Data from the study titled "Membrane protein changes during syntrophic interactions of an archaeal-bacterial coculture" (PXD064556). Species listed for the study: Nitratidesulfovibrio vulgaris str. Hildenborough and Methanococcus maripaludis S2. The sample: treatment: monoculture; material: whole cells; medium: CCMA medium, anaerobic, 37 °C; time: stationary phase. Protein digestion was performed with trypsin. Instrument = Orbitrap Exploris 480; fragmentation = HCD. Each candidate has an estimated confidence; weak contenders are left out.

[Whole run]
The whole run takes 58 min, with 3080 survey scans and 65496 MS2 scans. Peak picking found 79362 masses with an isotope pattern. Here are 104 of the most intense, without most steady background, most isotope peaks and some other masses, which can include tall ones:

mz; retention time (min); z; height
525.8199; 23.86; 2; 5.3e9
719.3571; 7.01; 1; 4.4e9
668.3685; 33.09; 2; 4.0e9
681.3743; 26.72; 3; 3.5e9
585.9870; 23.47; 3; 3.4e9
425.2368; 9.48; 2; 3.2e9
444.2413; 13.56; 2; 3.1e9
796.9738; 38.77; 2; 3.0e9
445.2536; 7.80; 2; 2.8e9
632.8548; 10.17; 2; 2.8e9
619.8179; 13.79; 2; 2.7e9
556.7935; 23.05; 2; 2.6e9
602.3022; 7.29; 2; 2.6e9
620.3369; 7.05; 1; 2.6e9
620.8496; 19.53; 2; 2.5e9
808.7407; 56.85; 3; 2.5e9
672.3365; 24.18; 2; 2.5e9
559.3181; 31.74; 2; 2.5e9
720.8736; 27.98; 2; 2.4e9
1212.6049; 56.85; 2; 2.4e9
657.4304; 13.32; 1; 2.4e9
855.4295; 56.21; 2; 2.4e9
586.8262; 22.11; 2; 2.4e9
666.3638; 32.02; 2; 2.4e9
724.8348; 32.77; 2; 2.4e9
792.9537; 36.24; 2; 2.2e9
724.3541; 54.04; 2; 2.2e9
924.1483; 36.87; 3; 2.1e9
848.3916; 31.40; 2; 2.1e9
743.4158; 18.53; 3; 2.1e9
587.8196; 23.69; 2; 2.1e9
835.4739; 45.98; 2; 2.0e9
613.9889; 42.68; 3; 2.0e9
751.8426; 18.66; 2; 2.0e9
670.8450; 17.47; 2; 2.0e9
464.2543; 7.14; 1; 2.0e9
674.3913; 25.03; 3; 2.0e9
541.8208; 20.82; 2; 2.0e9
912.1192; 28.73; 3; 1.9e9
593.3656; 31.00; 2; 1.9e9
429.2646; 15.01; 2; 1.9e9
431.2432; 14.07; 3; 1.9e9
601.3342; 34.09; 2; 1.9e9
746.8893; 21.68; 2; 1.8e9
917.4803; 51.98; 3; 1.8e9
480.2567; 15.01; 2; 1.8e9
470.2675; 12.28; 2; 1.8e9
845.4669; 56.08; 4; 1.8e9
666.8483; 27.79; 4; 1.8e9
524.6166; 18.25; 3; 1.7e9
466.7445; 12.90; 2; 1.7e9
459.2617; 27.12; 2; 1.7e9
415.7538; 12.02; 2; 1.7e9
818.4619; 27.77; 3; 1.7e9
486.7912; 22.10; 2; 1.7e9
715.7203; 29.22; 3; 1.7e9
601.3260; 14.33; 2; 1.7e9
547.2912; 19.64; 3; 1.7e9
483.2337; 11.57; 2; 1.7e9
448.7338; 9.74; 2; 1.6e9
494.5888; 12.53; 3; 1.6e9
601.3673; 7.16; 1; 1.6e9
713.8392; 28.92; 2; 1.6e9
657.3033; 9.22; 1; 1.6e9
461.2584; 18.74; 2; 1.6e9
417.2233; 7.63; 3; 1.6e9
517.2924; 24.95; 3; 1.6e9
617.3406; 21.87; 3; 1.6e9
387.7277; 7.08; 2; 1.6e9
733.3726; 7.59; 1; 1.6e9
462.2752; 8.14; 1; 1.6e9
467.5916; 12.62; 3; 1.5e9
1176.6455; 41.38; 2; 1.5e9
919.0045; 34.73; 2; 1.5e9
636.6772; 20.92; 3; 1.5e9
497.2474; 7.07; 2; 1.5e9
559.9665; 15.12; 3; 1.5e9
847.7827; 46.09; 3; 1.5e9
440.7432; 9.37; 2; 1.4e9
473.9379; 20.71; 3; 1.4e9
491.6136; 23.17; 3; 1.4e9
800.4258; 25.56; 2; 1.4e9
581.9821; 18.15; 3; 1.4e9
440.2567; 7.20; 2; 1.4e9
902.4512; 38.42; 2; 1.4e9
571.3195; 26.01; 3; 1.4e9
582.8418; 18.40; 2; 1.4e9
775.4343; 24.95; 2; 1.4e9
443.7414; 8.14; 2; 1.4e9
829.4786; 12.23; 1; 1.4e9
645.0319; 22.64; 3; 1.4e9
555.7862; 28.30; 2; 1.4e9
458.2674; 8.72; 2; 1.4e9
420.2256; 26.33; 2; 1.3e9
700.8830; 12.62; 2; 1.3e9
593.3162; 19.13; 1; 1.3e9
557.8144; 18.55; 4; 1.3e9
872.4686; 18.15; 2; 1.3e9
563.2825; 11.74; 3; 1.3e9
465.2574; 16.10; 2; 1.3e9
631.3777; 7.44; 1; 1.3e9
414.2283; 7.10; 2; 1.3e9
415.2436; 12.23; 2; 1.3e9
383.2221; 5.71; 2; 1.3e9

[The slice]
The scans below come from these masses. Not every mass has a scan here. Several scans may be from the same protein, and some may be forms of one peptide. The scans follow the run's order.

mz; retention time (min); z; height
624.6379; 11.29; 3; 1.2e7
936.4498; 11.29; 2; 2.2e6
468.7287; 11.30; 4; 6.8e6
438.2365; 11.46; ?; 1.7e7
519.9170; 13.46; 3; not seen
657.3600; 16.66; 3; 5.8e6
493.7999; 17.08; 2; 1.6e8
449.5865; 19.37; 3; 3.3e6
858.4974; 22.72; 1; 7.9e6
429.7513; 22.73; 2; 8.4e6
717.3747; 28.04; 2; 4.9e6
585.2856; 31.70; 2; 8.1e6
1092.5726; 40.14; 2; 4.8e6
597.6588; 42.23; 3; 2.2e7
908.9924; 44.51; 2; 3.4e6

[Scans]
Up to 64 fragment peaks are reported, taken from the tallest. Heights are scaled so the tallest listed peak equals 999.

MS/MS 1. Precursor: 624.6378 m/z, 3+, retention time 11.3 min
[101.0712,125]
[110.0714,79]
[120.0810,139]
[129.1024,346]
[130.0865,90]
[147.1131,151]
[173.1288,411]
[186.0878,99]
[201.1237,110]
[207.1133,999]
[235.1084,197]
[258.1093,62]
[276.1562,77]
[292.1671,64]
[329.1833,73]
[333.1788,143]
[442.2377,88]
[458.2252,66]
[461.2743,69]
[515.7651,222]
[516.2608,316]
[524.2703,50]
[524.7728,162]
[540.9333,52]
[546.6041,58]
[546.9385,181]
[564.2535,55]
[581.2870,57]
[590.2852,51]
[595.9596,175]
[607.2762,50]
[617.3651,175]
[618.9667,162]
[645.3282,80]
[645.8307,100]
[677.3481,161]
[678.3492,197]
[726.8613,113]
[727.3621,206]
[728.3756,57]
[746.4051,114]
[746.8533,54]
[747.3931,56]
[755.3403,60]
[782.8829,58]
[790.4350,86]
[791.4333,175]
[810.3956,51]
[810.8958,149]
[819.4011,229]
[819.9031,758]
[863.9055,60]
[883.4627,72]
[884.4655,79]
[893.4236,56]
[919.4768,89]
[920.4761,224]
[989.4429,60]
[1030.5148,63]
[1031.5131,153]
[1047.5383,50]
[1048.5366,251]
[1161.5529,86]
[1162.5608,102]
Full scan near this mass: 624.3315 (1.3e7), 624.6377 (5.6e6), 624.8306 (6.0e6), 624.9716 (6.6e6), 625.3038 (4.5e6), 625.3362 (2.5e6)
Proposed sequence: SFGQYKYDHEGVKGEK
Probability correct: 99%
Fragment ions:
[101.0712,125] imm(Q)
[110.0714,79] imm(H)
[120.0810,139] imm(F)
[129.1024,346] y1-H2O
[130.0865,90] y1-NH3
[147.1131,151] y1
[173.1288,411] n/a
[186.0878,99] n/a
[201.1237,110] n/a
[207.1133,999] a2
[235.1084,197] b2
[258.1093,62] n/a
[276.1562,77] y2
[292.1671,64] n/a
[329.1833,73] n/a
[333.1788,143] y3
[442.2377,88] y8²⁺
[458.2252,66] n/a
[461.2743,69] y4
[515.7651,222] n/a
[516.2608,316] n/a
[524.2703,50] n/a
[524.7728,162] n/a
[540.9333,52] n/a
[546.6041,58] y14³⁺
[546.9385,181] n/a
[564.2535,55] n/a
[581.2870,57] y10²⁺
[590.2852,51] n/a
[595.9596,175] n/a
[607.2762,50] n/a
[617.3651,175] y6
[618.9667,162] precursor-NH3³⁺
[645.3282,80] y11²⁺
[645.8307,100] y11²⁺ 13C
[677.3481,161] n/a
[678.3492,197] n/a
[726.8613,113] y12²⁺
[727.3621,206] n/a
[728.3756,57] n/a
[746.4051,114] y7
[746.8533,54] n/a
[747.3931,56] n/a
[755.3403,60] n/a
[782.8829,58] n/a
[790.4350,86] n/a
[791.4333,175] n/a
[810.3956,51] y14-H2O²⁺
[810.8958,149] y14-NH3²⁺
[819.4011,229] y14²⁺
[819.9031,758] n/a
[863.9055,60] n/a
[883.4627,72] y8
[884.4655,79] y8 13C
[893.4236,56] n/a
[919.4768,89] n/a
[920.4761,224] n/a
[989.4429,60] b8
[1030.5148,63] n/a
[1031.5131,153] n/a
[1047.5383,50] n/a
[1048.5366,251] n/a
[1161.5529,86] y10
[1162.5608,102] y10 13C

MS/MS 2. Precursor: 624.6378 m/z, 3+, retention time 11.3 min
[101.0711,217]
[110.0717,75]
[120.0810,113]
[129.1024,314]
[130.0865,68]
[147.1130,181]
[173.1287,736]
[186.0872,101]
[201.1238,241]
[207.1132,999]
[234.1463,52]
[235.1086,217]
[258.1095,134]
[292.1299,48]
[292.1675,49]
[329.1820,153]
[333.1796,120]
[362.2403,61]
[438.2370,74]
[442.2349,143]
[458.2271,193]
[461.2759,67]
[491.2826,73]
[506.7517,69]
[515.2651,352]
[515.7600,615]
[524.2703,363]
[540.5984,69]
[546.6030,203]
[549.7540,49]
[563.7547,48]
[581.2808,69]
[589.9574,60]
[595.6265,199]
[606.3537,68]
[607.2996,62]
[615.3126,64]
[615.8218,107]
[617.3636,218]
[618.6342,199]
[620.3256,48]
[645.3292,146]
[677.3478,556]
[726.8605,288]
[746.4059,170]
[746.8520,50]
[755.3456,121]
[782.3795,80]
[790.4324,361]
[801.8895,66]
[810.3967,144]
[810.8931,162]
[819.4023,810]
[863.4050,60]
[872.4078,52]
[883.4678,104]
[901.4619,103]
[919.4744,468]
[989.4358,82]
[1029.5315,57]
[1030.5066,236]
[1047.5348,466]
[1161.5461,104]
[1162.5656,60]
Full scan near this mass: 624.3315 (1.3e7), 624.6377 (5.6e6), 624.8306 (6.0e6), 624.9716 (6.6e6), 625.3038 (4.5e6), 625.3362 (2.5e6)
The same precursor as scan 1 and at about the same time. The peaks in common include scan 1's y8, y8²⁺, y10, y10²⁺, y11²⁺, y12²⁺, y14²⁺ and y14³⁺.
Proposed sequence: SFGQYKYDHEGVKGEK
Probability correct: 99%
Fragment ions:
[101.0711,217] imm(Q)
[110.0717,75] imm(H)
[120.0810,113] imm(F)
[129.1024,314] y1-H2O
[130.0865,68] y1-NH3
[147.1130,181] y1
[173.1287,736] n/a
[186.0872,101] n/a
[201.1238,241] n/a
[207.1132,999] a2
[234.1463,52] n/a
[235.1086,217] b2
[258.1095,134] n/a
[292.1299,48] b3
[292.1675,49] n/a
[329.1820,153] n/a
[333.1796,120] y3
[362.2403,61] n/a
[438.2370,74] n/a
[442.2349,143] y8²⁺
[458.2271,193] n/a
[461.2759,67] y4
[491.2826,73] n/a
[506.7517,69] n/a
[515.2651,352] n/a
[515.7600,615] n/a
[524.2703,363] n/a
[540.5984,69] n/a
[546.6030,203] y14³⁺
[549.7540,49] n/a
[563.7547,48] b9²⁺
[581.2808,69] y10²⁺
[589.9574,60] n/a
[595.6265,199] y15³⁺
[606.3537,68] n/a
[607.2996,62] n/a
[615.3126,64] n/a
[615.8218,107] n/a
[617.3636,218] y6
[618.6342,199] precursor-H2O³⁺
[620.3256,48] n/a
[645.3292,146] y11²⁺
[677.3478,556] n/a
[726.8605,288] y12²⁺
[746.4059,170] y7
[746.8520,50] n/a
[755.3456,121] n/a
[782.3795,80] y13-NH3²⁺
[790.4324,361] n/a
[801.8895,66] n/a
[810.3967,144] y14-H2O²⁺
[810.8931,162] y14-NH3²⁺
[819.4023,810] y14²⁺
[863.4050,60] b15²⁺
[872.4078,52] n/a
[883.4678,104] y8
[901.4619,103] n/a
[919.4744,468] n/a
[989.4358,82] b8
[1029.5315,57] n/a
[1030.5066,236] n/a
[1047.5348,466] n/a
[1161.5461,104] y10
[1162.5656,60] n/a

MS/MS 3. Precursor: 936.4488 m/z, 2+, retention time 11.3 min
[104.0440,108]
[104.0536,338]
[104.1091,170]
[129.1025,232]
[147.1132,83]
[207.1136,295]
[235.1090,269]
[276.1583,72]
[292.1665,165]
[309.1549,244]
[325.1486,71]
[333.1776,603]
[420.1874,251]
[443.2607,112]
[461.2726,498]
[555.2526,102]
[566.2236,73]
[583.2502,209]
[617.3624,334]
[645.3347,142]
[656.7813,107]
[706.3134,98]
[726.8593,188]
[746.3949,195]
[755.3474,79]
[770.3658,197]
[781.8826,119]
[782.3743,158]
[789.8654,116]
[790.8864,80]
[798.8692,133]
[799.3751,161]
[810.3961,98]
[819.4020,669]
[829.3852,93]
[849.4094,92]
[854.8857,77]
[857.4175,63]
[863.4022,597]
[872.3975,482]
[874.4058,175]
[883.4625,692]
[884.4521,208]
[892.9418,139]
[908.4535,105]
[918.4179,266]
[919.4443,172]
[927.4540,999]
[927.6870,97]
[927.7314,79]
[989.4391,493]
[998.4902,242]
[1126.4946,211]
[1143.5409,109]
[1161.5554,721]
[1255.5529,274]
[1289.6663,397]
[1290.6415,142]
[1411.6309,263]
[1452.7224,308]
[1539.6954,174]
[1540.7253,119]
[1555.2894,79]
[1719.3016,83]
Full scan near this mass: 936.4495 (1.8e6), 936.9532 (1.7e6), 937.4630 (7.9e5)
Same neutral mass as scan 1, at another charge and at about the same time. Recurring here: scan 1's y4, y6, y7, y8, y10, y11²⁺, y12²⁺ and y14²⁺.
Proposed sequence: SFGQYKYDHEGVKGEK
Probability correct: 99%
Fragment ions:
[104.0440,108] n/a
[104.0536,338] n/a
[104.1091,170] n/a
[129.1025,232] y1-H2O
[147.1132,83] y1
[207.1136,295] a2
[235.1090,269] b2
[276.1583,72] y2
[292.1665,165] internal YK
[309.1549,244] n/a
[325.1486,71] n/a
[333.1776,603] y3
[420.1874,251] b4
[443.2607,112] y4-H2O
[461.2726,498] y4
[555.2526,102] a5
[566.2236,73] b5-NH3
[583.2502,209] b5
[617.3624,334] y6
[645.3347,142] y11²⁺
[656.7813,107] b11²⁺
[706.3134,98] b12²⁺
[726.8593,188] y12²⁺
[746.3949,195] y7
[755.3474,79] n/a
[770.3658,197] b13²⁺
[781.8826,119] y13-H2O²⁺
[782.3743,158] y13-NH3²⁺
[789.8654,116] b14-H2O²⁺
[790.8864,80] y13²⁺
[798.8692,133] b14²⁺
[799.3751,161] b14²⁺ 13C
[810.3961,98] y14-H2O²⁺
[819.4020,669] y14²⁺
[829.3852,93] n/a
[849.4094,92] n/a
[854.8857,77] b15-NH3²⁺
[857.4175,63] n/a
[863.4022,597] b15²⁺
[872.3975,482] n/a
[874.4058,175] b7
[883.4625,692] y8
[884.4521,208] n/a
[892.9418,139] y15²⁺
[908.4535,105] n/a
[918.4179,266] n/a
[919.4443,172] n/a
[927.4540,999] precursor-H2O²⁺
[927.6870,97] n/a
[927.7314,79] n/a
[989.4391,493] b8
[998.4902,242] y9
[1126.4946,211] b9
[1143.5409,109] y10-H2O
[1161.5554,721] y10
[1255.5529,274] b10
[1289.6663,397] y11
[1290.6415,142] n/a
[1411.6309,263] b12
[1452.7224,308] y12
[1539.6954,174] b13
[1540.7253,119] n/a
[1555.2894,79] n/a
[1719.3016,83] n/a

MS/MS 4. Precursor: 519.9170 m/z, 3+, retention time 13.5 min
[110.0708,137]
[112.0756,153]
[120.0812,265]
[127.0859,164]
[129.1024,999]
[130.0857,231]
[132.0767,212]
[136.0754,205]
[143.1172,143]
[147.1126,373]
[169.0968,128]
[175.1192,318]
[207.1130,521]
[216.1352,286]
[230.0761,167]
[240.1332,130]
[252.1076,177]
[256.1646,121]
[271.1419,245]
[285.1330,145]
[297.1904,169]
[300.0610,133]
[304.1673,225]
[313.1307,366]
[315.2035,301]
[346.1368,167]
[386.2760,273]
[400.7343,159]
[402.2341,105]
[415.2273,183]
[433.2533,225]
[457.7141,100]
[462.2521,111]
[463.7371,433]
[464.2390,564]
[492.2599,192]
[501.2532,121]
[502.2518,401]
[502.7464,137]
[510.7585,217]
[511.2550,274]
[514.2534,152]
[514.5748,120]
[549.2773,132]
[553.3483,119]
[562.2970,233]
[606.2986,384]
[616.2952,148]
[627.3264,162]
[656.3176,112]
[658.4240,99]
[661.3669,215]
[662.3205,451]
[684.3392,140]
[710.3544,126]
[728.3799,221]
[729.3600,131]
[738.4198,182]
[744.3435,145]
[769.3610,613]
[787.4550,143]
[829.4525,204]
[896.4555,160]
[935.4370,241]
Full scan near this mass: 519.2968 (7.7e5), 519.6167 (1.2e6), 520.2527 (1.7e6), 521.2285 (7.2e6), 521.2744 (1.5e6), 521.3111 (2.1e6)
Compared with scan 3, this peptide measures about 314.15 Da lighter. Recurring here: scan 3's y1. Shifted by that mass, divided by the ion's charge: that scan's y9 to 684.3392 (y6 here), y14²⁺ to 662.3205 (y11²⁺ here).
Proposed sequence: SFGQYKYDHEGVK
Probability correct: 55%
Fragment ions:
[110.0708,137] imm(H)
[112.0756,153] n/a
[120.0812,265] imm(F)
[127.0859,164] n/a
[129.1024,999] y1-H2O
[130.0857,231] y1-NH3
[132.0767,212] n/a
[136.0754,205] imm(Y)
[143.1172,143] n/a
[147.1126,373] y1
[169.0968,128] n/a
[175.1192,318] n/a
[207.1130,521] a2
[216.1352,286] n/a
[230.0761,167] n/a
[240.1332,130] n/a
[252.1076,177] n/a
[256.1646,121] n/a
[271.1419,245] n/a
[285.1330,145] n/a
[297.1904,169] n/a
[300.0610,133] n/a
[304.1673,225] n/a
[313.1307,366] n/a
[315.2035,301] n/a
[346.1368,167] n/a
[386.2760,273] n/a
[400.7343,159] n/a
[402.2341,105] n/a
[415.2273,183] n/a
[433.2533,225] n/a
[457.7141,100] n/a
[462.2521,111] n/a
[463.7371,433] n/a
[464.2390,564] n/a
[492.2599,192] n/a
[501.2532,121] n/a
[502.2518,401] n/a
[502.7464,137] n/a
[510.7585,217] n/a
[511.2550,274] n/a
[514.2534,152] n/a
[514.5748,120] n/a
[549.2773,132] n/a
[553.3483,119] n/a
[562.2970,233] n/a
[606.2986,384] n/a
[616.2952,148] n/a
[627.3264,162] n/a
[656.3176,112] n/a
[658.4240,99] n/a
[661.3669,215] n/a
[662.3205,451] y11²⁺
[684.3392,140] y6
[710.3544,126] n/a
[728.3799,221] n/a
[729.3600,131] n/a
[738.4198,182] n/a
[744.3435,145] n/a
[769.3610,613] n/a
[787.4550,143] n/a
[829.4525,204] n/a
[896.4555,160] n/a
[935.4370,241] n/a

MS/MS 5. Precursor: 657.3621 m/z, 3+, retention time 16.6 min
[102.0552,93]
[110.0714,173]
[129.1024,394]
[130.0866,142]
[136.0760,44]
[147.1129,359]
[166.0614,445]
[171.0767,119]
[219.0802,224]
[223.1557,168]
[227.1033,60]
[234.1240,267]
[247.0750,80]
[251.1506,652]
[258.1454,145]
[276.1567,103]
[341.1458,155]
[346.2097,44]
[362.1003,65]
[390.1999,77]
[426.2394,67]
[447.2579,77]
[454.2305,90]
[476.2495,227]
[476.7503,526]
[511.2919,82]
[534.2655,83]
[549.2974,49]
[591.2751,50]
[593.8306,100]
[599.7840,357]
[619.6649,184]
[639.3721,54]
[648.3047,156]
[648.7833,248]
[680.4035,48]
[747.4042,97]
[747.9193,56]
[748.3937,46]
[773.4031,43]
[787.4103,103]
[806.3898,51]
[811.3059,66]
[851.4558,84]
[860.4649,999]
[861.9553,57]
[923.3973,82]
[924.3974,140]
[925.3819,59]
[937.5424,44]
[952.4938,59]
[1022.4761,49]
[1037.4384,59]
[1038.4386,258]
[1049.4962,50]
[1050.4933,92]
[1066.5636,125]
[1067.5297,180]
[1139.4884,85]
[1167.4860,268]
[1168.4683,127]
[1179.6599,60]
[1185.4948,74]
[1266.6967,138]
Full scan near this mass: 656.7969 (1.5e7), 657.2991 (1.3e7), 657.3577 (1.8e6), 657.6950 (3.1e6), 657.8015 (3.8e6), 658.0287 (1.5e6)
Proposed sequence: IHPENISIEEKKEYLK
Probability correct: 99%
Fragment ions:
[102.0552,93] imm(E)
[110.0714,173] imm(H)
[129.1024,394] y1-H2O
[130.0866,142] y1-NH3
[136.0760,44] imm(Y)
[147.1129,359] y1
[166.0614,445] n/a
[171.0767,119] n/a
[219.0802,224] n/a
[223.1557,168] a2
[227.1033,60] n/a
[234.1240,267] n/a
[247.0750,80] n/a
[251.1506,652] b2
[258.1454,145] n/a
[276.1567,103] n/a
[341.1458,155] internal PEN
[346.2097,44] n/a
[362.1003,65] n/a
[390.1999,77] n/a
[426.2394,67] n/a
[447.2579,77] n/a
[454.2305,90] internal PENI
[476.2495,227] n/a
[476.7503,526] n/a
[511.2919,82] n/a
[534.2655,83] n/a
[549.2974,49] n/a
[591.2751,50] n/a
[593.8306,100] n/a
[599.7840,357] n/a
[619.6649,184] y15³⁺
[639.3721,54] n/a
[648.3047,156] n/a
[648.7833,248] n/a
[680.4035,48] y5
[747.4042,97] y12²⁺
[747.9193,56] n/a
[748.3937,46] n/a
[773.4031,43] b7-H2O
[787.4103,103] n/a
[806.3898,51] n/a
[811.3059,66] n/a
[851.4558,84] y14-H2O²⁺
[860.4649,999] y14²⁺
[861.9553,57] n/a
[923.3973,82] n/a
[924.3974,140] n/a
[925.3819,59] n/a
[937.5424,44] y7
[952.4938,59] n/a
[1022.4761,49] n/a
[1037.4384,59] n/a
[1038.4386,258] n/a
[1049.4962,50] n/a
[1050.4933,92] n/a
[1066.5636,125] y8
[1067.5297,180] n/a
[1139.4884,85] n/a
[1167.4860,268] n/a
[1168.4683,127] n/a
[1179.6599,60] y9
[1185.4948,74] n/a
[1266.6967,138] y10
Further peaks fit a co-eluting peptide: DMDYRELNEK [z=2] - 247.0750 = b2, 276.1567 = y2, 362.1003 = b3, 390.1999 = y3, 923.3973 = b7, 1037.4384 = b8

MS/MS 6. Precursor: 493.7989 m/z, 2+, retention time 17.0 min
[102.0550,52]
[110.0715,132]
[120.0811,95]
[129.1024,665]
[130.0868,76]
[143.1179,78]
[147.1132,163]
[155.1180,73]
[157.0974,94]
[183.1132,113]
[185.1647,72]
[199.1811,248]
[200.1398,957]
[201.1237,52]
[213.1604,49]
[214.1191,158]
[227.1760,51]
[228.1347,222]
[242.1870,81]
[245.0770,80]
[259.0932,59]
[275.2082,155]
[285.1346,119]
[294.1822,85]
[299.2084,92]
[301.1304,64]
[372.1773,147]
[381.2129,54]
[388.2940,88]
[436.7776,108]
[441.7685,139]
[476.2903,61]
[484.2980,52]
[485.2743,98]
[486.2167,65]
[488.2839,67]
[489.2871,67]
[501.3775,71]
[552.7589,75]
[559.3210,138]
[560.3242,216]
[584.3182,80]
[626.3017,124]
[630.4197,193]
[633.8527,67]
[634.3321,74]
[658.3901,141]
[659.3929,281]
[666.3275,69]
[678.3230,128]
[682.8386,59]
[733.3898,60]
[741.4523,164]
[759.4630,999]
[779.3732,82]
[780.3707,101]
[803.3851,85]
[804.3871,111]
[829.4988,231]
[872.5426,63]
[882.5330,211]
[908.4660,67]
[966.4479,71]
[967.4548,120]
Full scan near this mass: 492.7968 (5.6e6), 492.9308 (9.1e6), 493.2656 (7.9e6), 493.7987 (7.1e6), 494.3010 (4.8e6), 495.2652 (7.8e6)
Proposed sequence: NIEEIIKK
Probability correct: 99%
Fragment ions:
[102.0550,52] imm(E)
[110.0715,132] n/a
[120.0811,95] n/a
[129.1024,665] y1-H2O
[130.0868,76] y1-NH3
[143.1179,78] n/a
[147.1132,163] y1
[155.1180,73] n/a
[157.0974,94] n/a
[183.1132,113] n/a
[185.1647,72] n/a
[199.1811,248] n/a
[200.1398,957] a2
[201.1237,52] n/a
[213.1604,49] n/a
[214.1191,158] n/a
[227.1760,51] n/a
[228.1347,222] b2
[242.1870,81] n/a
[245.0770,80] n/a
[259.0932,59] n/a
[275.2082,155] y2
[285.1346,119] n/a
[294.1822,85] n/a
[299.2084,92] n/a
[301.1304,64] n/a
[372.1773,147] internal IEE
[381.2129,54] n/a
[388.2940,88] y3
[436.7776,108] y7²⁺
[441.7685,139] n/a
[476.2903,61] n/a
[484.2980,52] n/a
[485.2743,98] n/a
[486.2167,65] b4
[488.2839,67] n/a
[489.2871,67] n/a
[501.3775,71] y4
[552.7589,75] n/a
[559.3210,138] n/a
[560.3242,216] n/a
[584.3182,80] n/a
[626.3017,124] n/a
[630.4197,193] y5
[633.8527,67] n/a
[634.3321,74] n/a
[658.3901,141] n/a
[659.3929,281] n/a
[666.3275,69] n/a
[678.3230,128] n/a
[682.8386,59] n/a
[733.3898,60] n/a
[741.4523,164] y6-H2O
[759.4630,999] y6
[779.3732,82] n/a
[780.3707,101] n/a
[803.3851,85] n/a
[804.3871,111] n/a
[829.4988,231] n/a
[872.5426,63] y7
[882.5330,211] n/a
[908.4660,67] n/a
[966.4479,71] n/a
[967.4548,120] n/a
Further peaks fit a co-eluting peptide: GVGLVAGNVAK [z=2] - 157.0974 = b2, 214.1191 = b3, 488.2839 = y5, 559.3210 = y6, 658.3901 = y7

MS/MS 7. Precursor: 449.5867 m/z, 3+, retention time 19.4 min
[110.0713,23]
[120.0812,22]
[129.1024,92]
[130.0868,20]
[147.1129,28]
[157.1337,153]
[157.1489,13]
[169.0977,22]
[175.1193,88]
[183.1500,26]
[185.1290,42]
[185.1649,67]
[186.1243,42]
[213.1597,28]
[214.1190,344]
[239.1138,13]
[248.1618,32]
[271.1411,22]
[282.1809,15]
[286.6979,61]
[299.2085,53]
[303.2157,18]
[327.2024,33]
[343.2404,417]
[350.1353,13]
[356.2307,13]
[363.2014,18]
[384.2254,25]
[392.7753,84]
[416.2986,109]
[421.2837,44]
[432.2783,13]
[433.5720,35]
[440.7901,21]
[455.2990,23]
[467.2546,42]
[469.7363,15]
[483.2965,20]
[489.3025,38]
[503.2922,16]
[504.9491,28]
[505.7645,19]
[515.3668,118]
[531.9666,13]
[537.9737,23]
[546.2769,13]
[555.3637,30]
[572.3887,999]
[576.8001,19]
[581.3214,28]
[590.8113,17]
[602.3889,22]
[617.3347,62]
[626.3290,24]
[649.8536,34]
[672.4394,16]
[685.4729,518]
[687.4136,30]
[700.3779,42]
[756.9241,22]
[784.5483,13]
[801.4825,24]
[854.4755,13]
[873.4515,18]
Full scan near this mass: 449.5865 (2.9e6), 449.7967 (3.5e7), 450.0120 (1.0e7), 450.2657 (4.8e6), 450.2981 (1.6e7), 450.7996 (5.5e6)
Proposed sequence: IGGNGFEVIKNAK
Probability correct: 75%
Fragment ions:
[110.0713,23] n/a
[120.0812,22] imm(F)
[129.1024,92] y1-H2O
[130.0868,20] y1-NH3
[147.1129,28] y1
[157.1337,153] n/a
[157.1489,13] n/a
[169.0977,22] n/a
[175.1193,88] n/a
[183.1500,26] n/a
[185.1290,42] n/a
[185.1649,67] n/a
[186.1243,42] n/a
[213.1597,28] n/a
[214.1190,344] n/a
[239.1138,13] n/a
[248.1618,32] n/a
[271.1411,22] n/a
[282.1809,15] n/a
[286.6979,61] n/a
[299.2085,53] n/a
[303.2157,18] n/a
[327.2024,33] n/a
[343.2404,417] n/a
[350.1353,13] n/a
[356.2307,13] n/a
[363.2014,18] n/a
[384.2254,25] n/a
[392.7753,84] n/a
[416.2986,109] n/a
[421.2837,44] n/a
[432.2783,13] n/a
[433.5720,35] n/a
[440.7901,21] n/a
[455.2990,23] n/a
[467.2546,42] n/a
[469.7363,15] n/a
[483.2965,20] n/a
[489.3025,38] n/a
[503.2922,16] y9²⁺
[504.9491,28] n/a
[505.7645,19] n/a
[515.3668,118] n/a
[531.9666,13] n/a
[537.9737,23] n/a
[546.2769,13] b6
[555.3637,30] n/a
[572.3887,999] n/a
[576.8001,19] n/a
[581.3214,28] n/a
[590.8113,17] n/a
[602.3889,22] n/a
[617.3347,62] y12²⁺
[626.3290,24] n/a
[649.8536,34] n/a
[672.4394,16] y6
[685.4729,518] n/a
[687.4136,30] n/a
[700.3779,42] n/a
[756.9241,22] n/a
[784.5483,13] n/a
[801.4825,24] y7
[854.4755,13] n/a
[873.4515,18] n/a
Further peaks fit a co-eluting peptide: GGVLGVLKR [z=2] - 175.1193 = y1, 214.1190 = b3, 303.2157 = y2, 327.2024 = b4, 384.2254 = b5, 416.2986 = y3, 483.2965 = b6, 515.3668 = y4, 572.3887 = y5, 685.4729 = y6

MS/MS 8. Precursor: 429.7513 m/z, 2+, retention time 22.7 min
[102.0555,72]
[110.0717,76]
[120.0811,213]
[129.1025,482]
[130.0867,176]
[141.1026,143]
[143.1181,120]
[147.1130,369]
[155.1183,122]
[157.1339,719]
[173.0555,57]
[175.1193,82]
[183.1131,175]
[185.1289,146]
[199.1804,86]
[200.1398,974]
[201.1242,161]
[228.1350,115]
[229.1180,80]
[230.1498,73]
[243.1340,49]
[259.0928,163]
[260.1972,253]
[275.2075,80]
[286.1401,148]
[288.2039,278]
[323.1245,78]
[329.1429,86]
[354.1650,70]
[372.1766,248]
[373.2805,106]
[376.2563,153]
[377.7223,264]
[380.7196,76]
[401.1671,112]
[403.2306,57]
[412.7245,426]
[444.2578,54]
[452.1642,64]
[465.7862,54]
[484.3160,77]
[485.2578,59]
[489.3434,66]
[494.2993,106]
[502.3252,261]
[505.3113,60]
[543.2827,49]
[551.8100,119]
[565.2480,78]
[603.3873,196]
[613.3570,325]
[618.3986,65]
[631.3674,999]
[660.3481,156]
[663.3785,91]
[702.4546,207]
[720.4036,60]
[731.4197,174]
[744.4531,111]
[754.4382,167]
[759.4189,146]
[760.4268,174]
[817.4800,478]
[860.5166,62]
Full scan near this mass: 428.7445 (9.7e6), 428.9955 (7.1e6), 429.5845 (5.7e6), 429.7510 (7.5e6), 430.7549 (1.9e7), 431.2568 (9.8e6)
Against scan 6, this peptide measures about 128.10 Da lighter. The peaks in common include scan 6's b2 and y1. Moved by the same mass: scan 6's y3 to 260.1972 (y2 here), y4 to 373.2805 (y3 here), y5 to 502.3252 (y4 here), y6 to 631.3674 (y5 here), y7 to 744.4531 (y6 here).
Proposed sequence: NIEEIIK
Probability correct: 85%
Not ruled out: NIEELLK (15%)
Leucine and isoleucine cannot be told apart here.
Fragment ions, assuming the first:
[102.0555,72] imm(E)
[110.0717,76] n/a
[120.0811,213] n/a
[129.1025,482] y1-H2O
[130.0867,176] y1-NH3
[141.1026,143] n/a
[143.1181,120] n/a
[147.1130,369] y1
[155.1183,122] n/a
[157.1339,719] n/a
[173.0555,57] n/a
[175.1193,82] n/a
[183.1131,175] n/a
[185.1289,146] n/a
[199.1804,86] n/a
[200.1398,974] a2
[201.1242,161] n/a
[228.1350,115] b2
[229.1180,80] n/a
[230.1498,73] n/a
[243.1340,49] n/a
[259.0928,163] n/a
[260.1972,253] y2
[275.2075,80] n/a
[286.1401,148] n/a
[288.2039,278] n/a
[323.1245,78] n/a
[329.1429,86] n/a
[354.1650,70] internal IEE-H2O
[372.1766,248] internal IEE
[373.2805,106] y3
[376.2563,153] n/a
[377.7223,264] n/a
[380.7196,76] n/a
[401.1671,112] n/a
[403.2306,57] n/a
[412.7245,426] n/a
[444.2578,54] n/a
[452.1642,64] n/a
[465.7862,54] n/a
[484.3160,77] y4-H2O
[485.2578,59] internal IEEI
[489.3434,66] n/a
[494.2993,106] n/a
[502.3252,261] y4
[505.3113,60] n/a
[543.2827,49] n/a
[551.8100,119] n/a
[565.2480,78] n/a
[603.3873,196] n/a
[613.3570,325] y5-H2O
[618.3986,65] n/a
[631.3674,999] y5
[660.3481,156] n/a
[663.3785,91] n/a
[702.4546,207] n/a
[720.4036,60] n/a
[731.4197,174] n/a
[744.4531,111] y6
[754.4382,167] n/a
[759.4189,146] n/a
[760.4268,174] n/a
[817.4800,478] n/a
[860.5166,62] n/a
Further peaks fit a co-eluting peptide: ALDGLDVNITKK [z=3] - 185.1289 = b2, 275.2075 = y2, 376.2563 = y3, 489.3434 = y4, 603.3873 = y5, 702.4546 = y6, 817.4800 = y7

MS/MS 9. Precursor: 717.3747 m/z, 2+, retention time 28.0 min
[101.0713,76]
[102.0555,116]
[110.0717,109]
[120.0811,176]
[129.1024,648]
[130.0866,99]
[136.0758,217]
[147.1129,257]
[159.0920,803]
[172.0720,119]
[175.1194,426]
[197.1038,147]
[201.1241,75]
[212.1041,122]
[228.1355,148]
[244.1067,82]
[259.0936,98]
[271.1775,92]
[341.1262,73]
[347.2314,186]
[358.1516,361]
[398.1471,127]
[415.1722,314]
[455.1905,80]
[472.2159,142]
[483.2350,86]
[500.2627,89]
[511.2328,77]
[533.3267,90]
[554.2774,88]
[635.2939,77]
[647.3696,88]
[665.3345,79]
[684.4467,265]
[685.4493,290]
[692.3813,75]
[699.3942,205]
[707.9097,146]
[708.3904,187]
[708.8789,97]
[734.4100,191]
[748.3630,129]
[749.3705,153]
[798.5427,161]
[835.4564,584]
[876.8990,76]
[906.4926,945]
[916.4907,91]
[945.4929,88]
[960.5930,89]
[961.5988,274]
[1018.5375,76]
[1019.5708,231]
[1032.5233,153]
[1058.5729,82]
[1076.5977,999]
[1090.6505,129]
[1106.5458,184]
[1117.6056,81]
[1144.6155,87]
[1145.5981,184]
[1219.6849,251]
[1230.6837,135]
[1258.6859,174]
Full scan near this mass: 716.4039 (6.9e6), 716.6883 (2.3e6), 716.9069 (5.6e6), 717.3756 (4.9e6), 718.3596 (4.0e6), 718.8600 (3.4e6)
Proposed sequence: NGWGLATSNSVSLK
Probability correct: 99%
Fragment ions:
[101.0713,76] n/a
[102.0555,116] n/a
[110.0717,109] n/a
[120.0811,176] n/a
[129.1024,648] y1-H2O
[130.0866,99] y1-NH3
[136.0758,217] n/a
[147.1129,257] y1
[159.0920,803] imm(W)
[172.0720,119] b2
[175.1194,426] n/a
[197.1038,147] n/a
[201.1241,75] internal SL
[212.1041,122] n/a
[228.1355,148] n/a
[244.1067,82] internal GW
[259.0936,98] n/a
[271.1775,92] n/a
[341.1262,73] b3-NH3
[347.2314,186] y3
[358.1516,361] b3
[398.1471,127] b4-NH3
[415.1722,314] b4
[455.1905,80] n/a
[472.2159,142] n/a
[483.2350,86] n/a
[500.2627,89] n/a
[511.2328,77] b5-NH3
[533.3267,90] y5
[554.2774,88] n/a
[635.2939,77] n/a
[647.3696,88] y6
[665.3345,79] n/a
[684.4467,265] n/a
[685.4493,290] n/a
[692.3813,75] n/a
[699.3942,205] n/a
[707.9097,146] n/a
[708.3904,187] n/a
[708.8789,97] n/a
[734.4100,191] y7
[748.3630,129] n/a
[749.3705,153] n/a
[798.5427,161] n/a
[835.4564,584] y8
[876.8990,76] n/a
[906.4926,945] y9
[916.4907,91] n/a
[945.4929,88] n/a
[960.5930,89] n/a
[961.5988,274] n/a
[1018.5375,76] n/a
[1019.5708,231] y10
[1032.5233,153] n/a
[1058.5729,82] y11-H2O
[1076.5977,999] y11
[1090.6505,129] n/a
[1106.5458,184] n/a
[1117.6056,81] n/a
[1144.6155,87] n/a
[1145.5981,184] n/a
[1219.6849,251] n/a
[1230.6837,135] n/a
[1258.6859,174] n/a

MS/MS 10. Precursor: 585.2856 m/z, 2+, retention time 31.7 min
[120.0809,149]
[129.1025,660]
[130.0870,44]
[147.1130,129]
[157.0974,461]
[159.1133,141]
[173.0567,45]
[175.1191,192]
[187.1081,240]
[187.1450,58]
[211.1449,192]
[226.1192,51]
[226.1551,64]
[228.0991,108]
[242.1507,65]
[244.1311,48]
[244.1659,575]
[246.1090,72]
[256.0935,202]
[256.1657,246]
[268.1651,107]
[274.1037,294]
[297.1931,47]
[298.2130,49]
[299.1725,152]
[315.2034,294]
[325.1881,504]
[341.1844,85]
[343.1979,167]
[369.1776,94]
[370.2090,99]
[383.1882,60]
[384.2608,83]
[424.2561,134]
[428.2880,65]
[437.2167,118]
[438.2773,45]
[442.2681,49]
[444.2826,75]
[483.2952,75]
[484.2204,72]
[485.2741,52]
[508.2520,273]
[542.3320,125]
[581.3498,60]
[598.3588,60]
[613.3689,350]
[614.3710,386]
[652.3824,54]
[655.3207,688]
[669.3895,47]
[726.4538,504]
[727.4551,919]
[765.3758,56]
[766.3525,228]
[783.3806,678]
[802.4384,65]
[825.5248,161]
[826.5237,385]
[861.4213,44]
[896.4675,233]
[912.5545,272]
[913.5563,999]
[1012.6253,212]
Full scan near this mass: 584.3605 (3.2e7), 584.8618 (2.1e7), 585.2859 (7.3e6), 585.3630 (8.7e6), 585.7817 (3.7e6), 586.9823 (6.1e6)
Proposed sequence: DGTLQFAFDR
Probability correct: 99%
Fragment ions:
[120.0809,149] imm(F)
[129.1025,660] n/a
[130.0870,44] n/a
[147.1130,129] n/a
[157.0974,461] n/a
[159.1133,141] n/a
[173.0567,45] b2
[175.1191,192] y1
[187.1081,240] n/a
[187.1450,58] n/a
[211.1449,192] n/a
[226.1192,51] n/a
[226.1551,64] n/a
[228.0991,108] n/a
[242.1507,65] n/a
[244.1311,48] n/a
[244.1659,575] n/a
[246.1090,72] a3
[256.0935,202] b3-H2O
[256.1657,246] n/a
[268.1651,107] n/a
[274.1037,294] b3
[297.1931,47] n/a
[298.2130,49] n/a
[299.1725,152] n/a
[315.2034,294] n/a
[325.1881,504] n/a
[341.1844,85] n/a
[343.1979,167] n/a
[369.1776,94] b4-H2O
[370.2090,99] n/a
[383.1882,60] y6-H2O²⁺
[384.2608,83] n/a
[424.2561,134] n/a
[428.2880,65] n/a
[437.2167,118] y3
[438.2773,45] n/a
[442.2681,49] n/a
[444.2826,75] n/a
[483.2952,75] n/a
[484.2204,72] n/a
[485.2741,52] n/a
[508.2520,273] y4
[542.3320,125] n/a
[581.3498,60] n/a
[598.3588,60] n/a
[613.3689,350] n/a
[614.3710,386] n/a
[652.3824,54] n/a
[655.3207,688] y5
[669.3895,47] n/a
[726.4538,504] n/a
[727.4551,919] n/a
[765.3758,56] y6-H2O
[766.3525,228] y6-NH3
[783.3806,678] y6
[802.4384,65] n/a
[825.5248,161] n/a
[826.5237,385] n/a
[861.4213,44] n/a
[896.4675,233] y7
[912.5545,272] n/a
[913.5563,999] n/a
[1012.6253,212] n/a
Further peaks fit a co-eluting peptide: GVVSVIANIAPK [z=2] - 147.1130 = y1, 157.0974 = b2, 244.1659 = y2, 256.1657 = b3, 315.2034 = y3, 343.1979 = b4, 428.2880 = y4, 442.2681 = b5, 542.3320 = y5, 613.3689 = y6, 726.4538 = y7, 825.5248 = y8, 912.5545 = y9

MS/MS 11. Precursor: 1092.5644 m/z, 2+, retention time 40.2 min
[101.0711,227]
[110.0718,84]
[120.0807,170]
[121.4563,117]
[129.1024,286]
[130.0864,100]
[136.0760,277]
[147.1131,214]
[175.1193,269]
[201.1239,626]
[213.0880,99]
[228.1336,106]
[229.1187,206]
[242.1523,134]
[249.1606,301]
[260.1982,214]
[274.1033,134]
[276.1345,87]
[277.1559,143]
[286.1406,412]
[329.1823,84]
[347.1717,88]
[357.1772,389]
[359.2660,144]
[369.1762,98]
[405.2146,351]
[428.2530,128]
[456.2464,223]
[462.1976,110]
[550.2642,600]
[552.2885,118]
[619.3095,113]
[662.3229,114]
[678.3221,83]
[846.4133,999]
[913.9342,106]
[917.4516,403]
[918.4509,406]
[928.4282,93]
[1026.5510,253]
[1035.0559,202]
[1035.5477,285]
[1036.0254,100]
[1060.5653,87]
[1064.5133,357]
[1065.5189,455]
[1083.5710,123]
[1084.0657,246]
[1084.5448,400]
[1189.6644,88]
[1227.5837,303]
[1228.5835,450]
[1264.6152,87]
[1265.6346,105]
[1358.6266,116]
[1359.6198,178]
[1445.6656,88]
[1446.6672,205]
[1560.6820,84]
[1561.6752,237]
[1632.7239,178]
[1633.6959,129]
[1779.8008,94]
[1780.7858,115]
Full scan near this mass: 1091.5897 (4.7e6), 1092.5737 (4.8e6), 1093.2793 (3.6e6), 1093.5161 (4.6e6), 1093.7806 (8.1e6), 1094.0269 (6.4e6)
Proposed sequence: DGTLQFAFDRIGGNGFEVIK
Probability correct: 90%
Fragment ions:
[101.0711,227] imm(Q)
[110.0718,84] n/a
[120.0807,170] imm(F)
[121.4563,117] n/a
[129.1024,286] y1-H2O
[130.0864,100] y1-NH3
[136.0760,277] n/a
[147.1131,214] y1
[175.1193,269] n/a
[201.1239,626] n/a
[213.0880,99] n/a
[228.1336,106] n/a
[229.1187,206] n/a
[242.1523,134] n/a
[249.1606,301] n/a
[260.1982,214] y2
[274.1033,134] b3
[276.1345,87] n/a
[277.1559,143] n/a
[286.1406,412] n/a
[329.1823,84] n/a
[347.1717,88] n/a
[357.1772,389] n/a
[359.2660,144] y3
[369.1762,98] b4-H2O
[405.2146,351] n/a
[428.2530,128] n/a
[456.2464,223] n/a
[462.1976,110] n/a
[550.2642,600] n/a
[552.2885,118] n/a
[619.3095,113] n/a
[662.3229,114] b6
[678.3221,83] n/a
[846.4133,999] n/a
[913.9342,106] n/a
[917.4516,403] n/a
[918.4509,406] n/a
[928.4282,93] n/a
[1026.5510,253] y19-NH3²⁺
[1035.0559,202] y19²⁺
[1035.5477,285] n/a
[1036.0254,100] n/a
[1060.5653,87] n/a
[1064.5133,357] n/a
[1065.5189,455] n/a
[1083.5710,123] precursor-H2O²⁺
[1084.0657,246] precursor-NH3²⁺
[1084.5448,400] n/a
[1189.6644,88] y11
[1227.5837,303] n/a
[1228.5835,450] n/a
[1264.6152,87] b11
[1265.6346,105] n/a
[1358.6266,116] n/a
[1359.6198,178] n/a
[1445.6656,88] n/a
[1446.6672,205] n/a
[1560.6820,84] n/a
[1561.6752,237] n/a
[1632.7239,178] n/a
[1633.6959,129] n/a
[1779.8008,94] n/a
[1780.7858,115] n/a

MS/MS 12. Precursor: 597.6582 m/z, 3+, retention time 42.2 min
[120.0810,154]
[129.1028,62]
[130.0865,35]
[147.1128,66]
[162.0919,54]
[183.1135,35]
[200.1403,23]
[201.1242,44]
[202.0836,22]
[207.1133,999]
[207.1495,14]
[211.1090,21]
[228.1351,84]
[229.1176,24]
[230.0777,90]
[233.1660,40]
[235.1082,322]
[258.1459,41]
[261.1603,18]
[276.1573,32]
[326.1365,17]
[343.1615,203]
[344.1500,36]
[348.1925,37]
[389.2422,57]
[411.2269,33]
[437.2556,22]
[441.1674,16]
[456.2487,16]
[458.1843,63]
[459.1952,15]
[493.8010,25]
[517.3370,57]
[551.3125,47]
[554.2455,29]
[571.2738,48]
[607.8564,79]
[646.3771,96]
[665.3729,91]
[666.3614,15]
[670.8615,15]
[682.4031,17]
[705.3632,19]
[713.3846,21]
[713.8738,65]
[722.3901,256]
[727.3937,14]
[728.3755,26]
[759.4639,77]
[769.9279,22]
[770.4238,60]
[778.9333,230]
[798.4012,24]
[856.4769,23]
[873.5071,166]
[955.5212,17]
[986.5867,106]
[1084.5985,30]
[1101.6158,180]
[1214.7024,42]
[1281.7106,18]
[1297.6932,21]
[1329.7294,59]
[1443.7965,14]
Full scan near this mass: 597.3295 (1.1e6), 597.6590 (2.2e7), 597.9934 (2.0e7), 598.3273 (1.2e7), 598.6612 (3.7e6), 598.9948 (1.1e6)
Proposed sequence: SFLNDLDLNIEKLEK
Probability correct: 99%
Fragment ions:
[120.0810,154] imm(F)
[129.1028,62] y1-H2O
[130.0865,35] y1-NH3
[147.1128,66] y1
[162.0919,54] n/a
[183.1135,35] n/a
[200.1403,23] internal LN-CO
[201.1242,44] internal DL-CO
[202.0836,22] internal ND-CO
[207.1133,999] a2
[207.1495,14] n/a
[211.1090,21] n/a
[228.1351,84] internal LN
[229.1176,24] internal DL
[230.0777,90] internal ND
[233.1660,40] internal FL-CO
[235.1082,322] b2
[258.1459,41] y2-H2O
[261.1603,18] internal FL
[276.1573,32] y2
[326.1365,17] n/a
[343.1615,203] internal LND
[344.1500,36] n/a
[348.1925,37] b3
[389.2422,57] y3
[411.2269,33] n/a
[437.2556,22] y7²⁺
[441.1674,16] n/a
[456.2487,16] internal LNDL
[458.1843,63] n/a
[459.1952,15] n/a
[493.8010,25] y8²⁺
[517.3370,57] y4
[551.3125,47] y9²⁺
[554.2455,29] n/a
[571.2738,48] n/a
[607.8564,79] y10²⁺
[646.3771,96] y5
[665.3729,91] y11²⁺
[666.3614,15] n/a
[670.8615,15] n/a
[682.4031,17] n/a
[705.3632,19] n/a
[713.3846,21] y12-H2O²⁺
[713.8738,65] y12-NH3²⁺
[722.3901,256] y12²⁺
[727.3937,14] n/a
[728.3755,26] n/a
[759.4639,77] y6
[769.9279,22] y13-H2O²⁺
[770.4238,60] y13-NH3²⁺
[778.9333,230] y13²⁺
[798.4012,24] n/a
[856.4769,23] y7-NH3
[873.5071,166] y7
[955.5212,17] n/a
[986.5867,106] y8
[1084.5985,30] y9-NH3
[1101.6158,180] y9
[1214.7024,42] y10
[1281.7106,18] n/a
[1297.6932,21] n/a
[1329.7294,59] y11
[1443.7965,14] n/a

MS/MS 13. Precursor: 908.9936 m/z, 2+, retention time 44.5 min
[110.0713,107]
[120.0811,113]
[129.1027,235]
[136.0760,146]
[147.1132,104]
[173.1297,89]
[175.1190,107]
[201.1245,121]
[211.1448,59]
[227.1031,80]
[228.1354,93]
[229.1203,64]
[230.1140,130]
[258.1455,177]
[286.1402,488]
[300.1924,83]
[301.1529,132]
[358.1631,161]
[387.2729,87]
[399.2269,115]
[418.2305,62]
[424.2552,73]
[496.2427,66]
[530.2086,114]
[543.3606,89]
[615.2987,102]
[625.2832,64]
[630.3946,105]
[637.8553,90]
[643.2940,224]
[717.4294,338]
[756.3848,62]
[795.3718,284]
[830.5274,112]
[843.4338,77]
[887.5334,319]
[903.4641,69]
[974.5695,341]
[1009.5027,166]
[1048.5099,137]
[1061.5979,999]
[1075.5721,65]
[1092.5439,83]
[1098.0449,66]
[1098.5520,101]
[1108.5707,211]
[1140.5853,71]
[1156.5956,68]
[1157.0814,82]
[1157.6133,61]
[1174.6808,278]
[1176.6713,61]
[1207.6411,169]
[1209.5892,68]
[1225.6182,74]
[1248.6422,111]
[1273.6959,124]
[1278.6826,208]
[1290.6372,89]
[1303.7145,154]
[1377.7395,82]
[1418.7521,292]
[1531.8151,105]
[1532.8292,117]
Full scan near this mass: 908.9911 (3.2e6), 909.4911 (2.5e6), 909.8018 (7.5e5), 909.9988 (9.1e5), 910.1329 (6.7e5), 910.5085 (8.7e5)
Proposed sequence: DGIIDEISSGISSGVIVR
Probability correct: 50%
Not ruled out: DGIIDEISSGISSGVLVR (50%)
Leucine and isoleucine cannot be told apart here.
Fragment ions, assuming the first:
[110.0713,107] n/a
[120.0811,113] n/a
[129.1027,235] n/a
[136.0760,146] n/a
[147.1132,104] n/a
[173.1297,89] internal IS-CO
[175.1190,107] y1
[201.1245,121] internal IS
[211.1448,59] n/a
[227.1031,80] n/a
[228.1354,93] n/a
[229.1203,64] internal ID
[230.1140,130] n/a
[258.1455,177] a3
[286.1402,488] b3
[300.1924,83] n/a
[301.1529,132] n/a
[358.1631,161] internal IDE
[387.2729,87] y3
[399.2269,115] b4
[418.2305,62] n/a
[424.2552,73] n/a
[496.2427,66] b5-H2O
[530.2086,114] n/a
[543.3606,89] y5
[615.2987,102] a6
[625.2832,64] b6-H2O
[630.3946,105] y6
[637.8553,90] n/a
[643.2940,224] b6
[717.4294,338] y7
[756.3848,62] b7
[795.3718,284] n/a
[830.5274,112] n/a
[843.4338,77] n/a
[887.5334,319] y9
[903.4641,69] n/a
[974.5695,341] y10
[1009.5027,166] n/a
[1048.5099,137] n/a
[1061.5979,999] y11
[1075.5721,65] n/a
[1092.5439,83] n/a
[1098.0449,66] n/a
[1098.5520,101] n/a
[1108.5707,211] n/a
[1140.5853,71] n/a
[1156.5956,68] n/a
[1157.0814,82] n/a
[1157.6133,61] n/a
[1174.6808,278] y12
[1176.6713,61] n/a
[1207.6411,169] n/a
[1209.5892,68] n/a
[1225.6182,74] n/a
[1248.6422,111] n/a
[1273.6959,124] n/a
[1278.6826,208] n/a
[1290.6372,89] n/a
[1303.7145,154] y13
[1377.7395,82] n/a
[1418.7521,292] y14
[1531.8151,105] n/a
[1532.8292,117] n/a

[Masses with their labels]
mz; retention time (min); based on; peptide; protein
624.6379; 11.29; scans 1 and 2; SFGQYKYDHEGVKGEK; Modulator of DNA gyrase (Q6LX64)
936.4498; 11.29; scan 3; SFGQYKYDHEGVKGEK; Modulator of DNA gyrase (Q6LX64)
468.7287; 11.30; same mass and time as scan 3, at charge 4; SFGQYKYDHEGVKGEK; Modulator of DNA gyrase (Q6LX64)
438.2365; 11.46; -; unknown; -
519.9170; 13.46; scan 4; SFGQYKYDHEGVK (uncertain); Modulator of DNA gyrase (Q6LX64), if the peptide is right
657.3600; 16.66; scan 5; IHPENISIEEKKEYLK; Modulator of DNA gyrase (Q6LX64)
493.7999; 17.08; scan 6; NIEEIIKK; Modulator of DNA gyrase (Q6LX64)
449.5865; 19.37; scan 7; IGGNGFEVIKNAK (uncertain); Modulator of DNA gyrase (Q6LX64), if the peptide is right
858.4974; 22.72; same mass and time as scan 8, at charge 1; NIEEIIK; Modulator of DNA gyrase (Q6LX64)
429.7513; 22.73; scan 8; NIEEIIK; Modulator of DNA gyrase (Q6LX64)
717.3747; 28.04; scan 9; NGWGLATSNSVSLK; Modulator of DNA gyrase (Q6LX64)
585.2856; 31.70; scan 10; DGTLQFAFDR; Modulator of DNA gyrase (Q6LX64)
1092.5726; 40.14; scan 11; DGTLQFAFDRIGGNGFEVIK; Modulator of DNA gyrase (Q6LX64)
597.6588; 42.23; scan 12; SFLNDLDLNIEKLEK; Modulator of DNA gyrase (Q6LX64)
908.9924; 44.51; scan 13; DGIIDEISSGISSGVIVR (I or L uncertain); Modulator of DNA gyrase (Q6LX64)

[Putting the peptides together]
- Scans 1, 2, 3, 5, 6, 8, 9, 10, 11, 12 and 13: 9 peptides of Modulator of DNA gyrase (MMP1488, Q6LX64). These scans cover residues 2-16, 40-57, 62-83, 117-132, 184-203 and 289-304 of its 458 residues. Scans 4 and 7 may belong here too.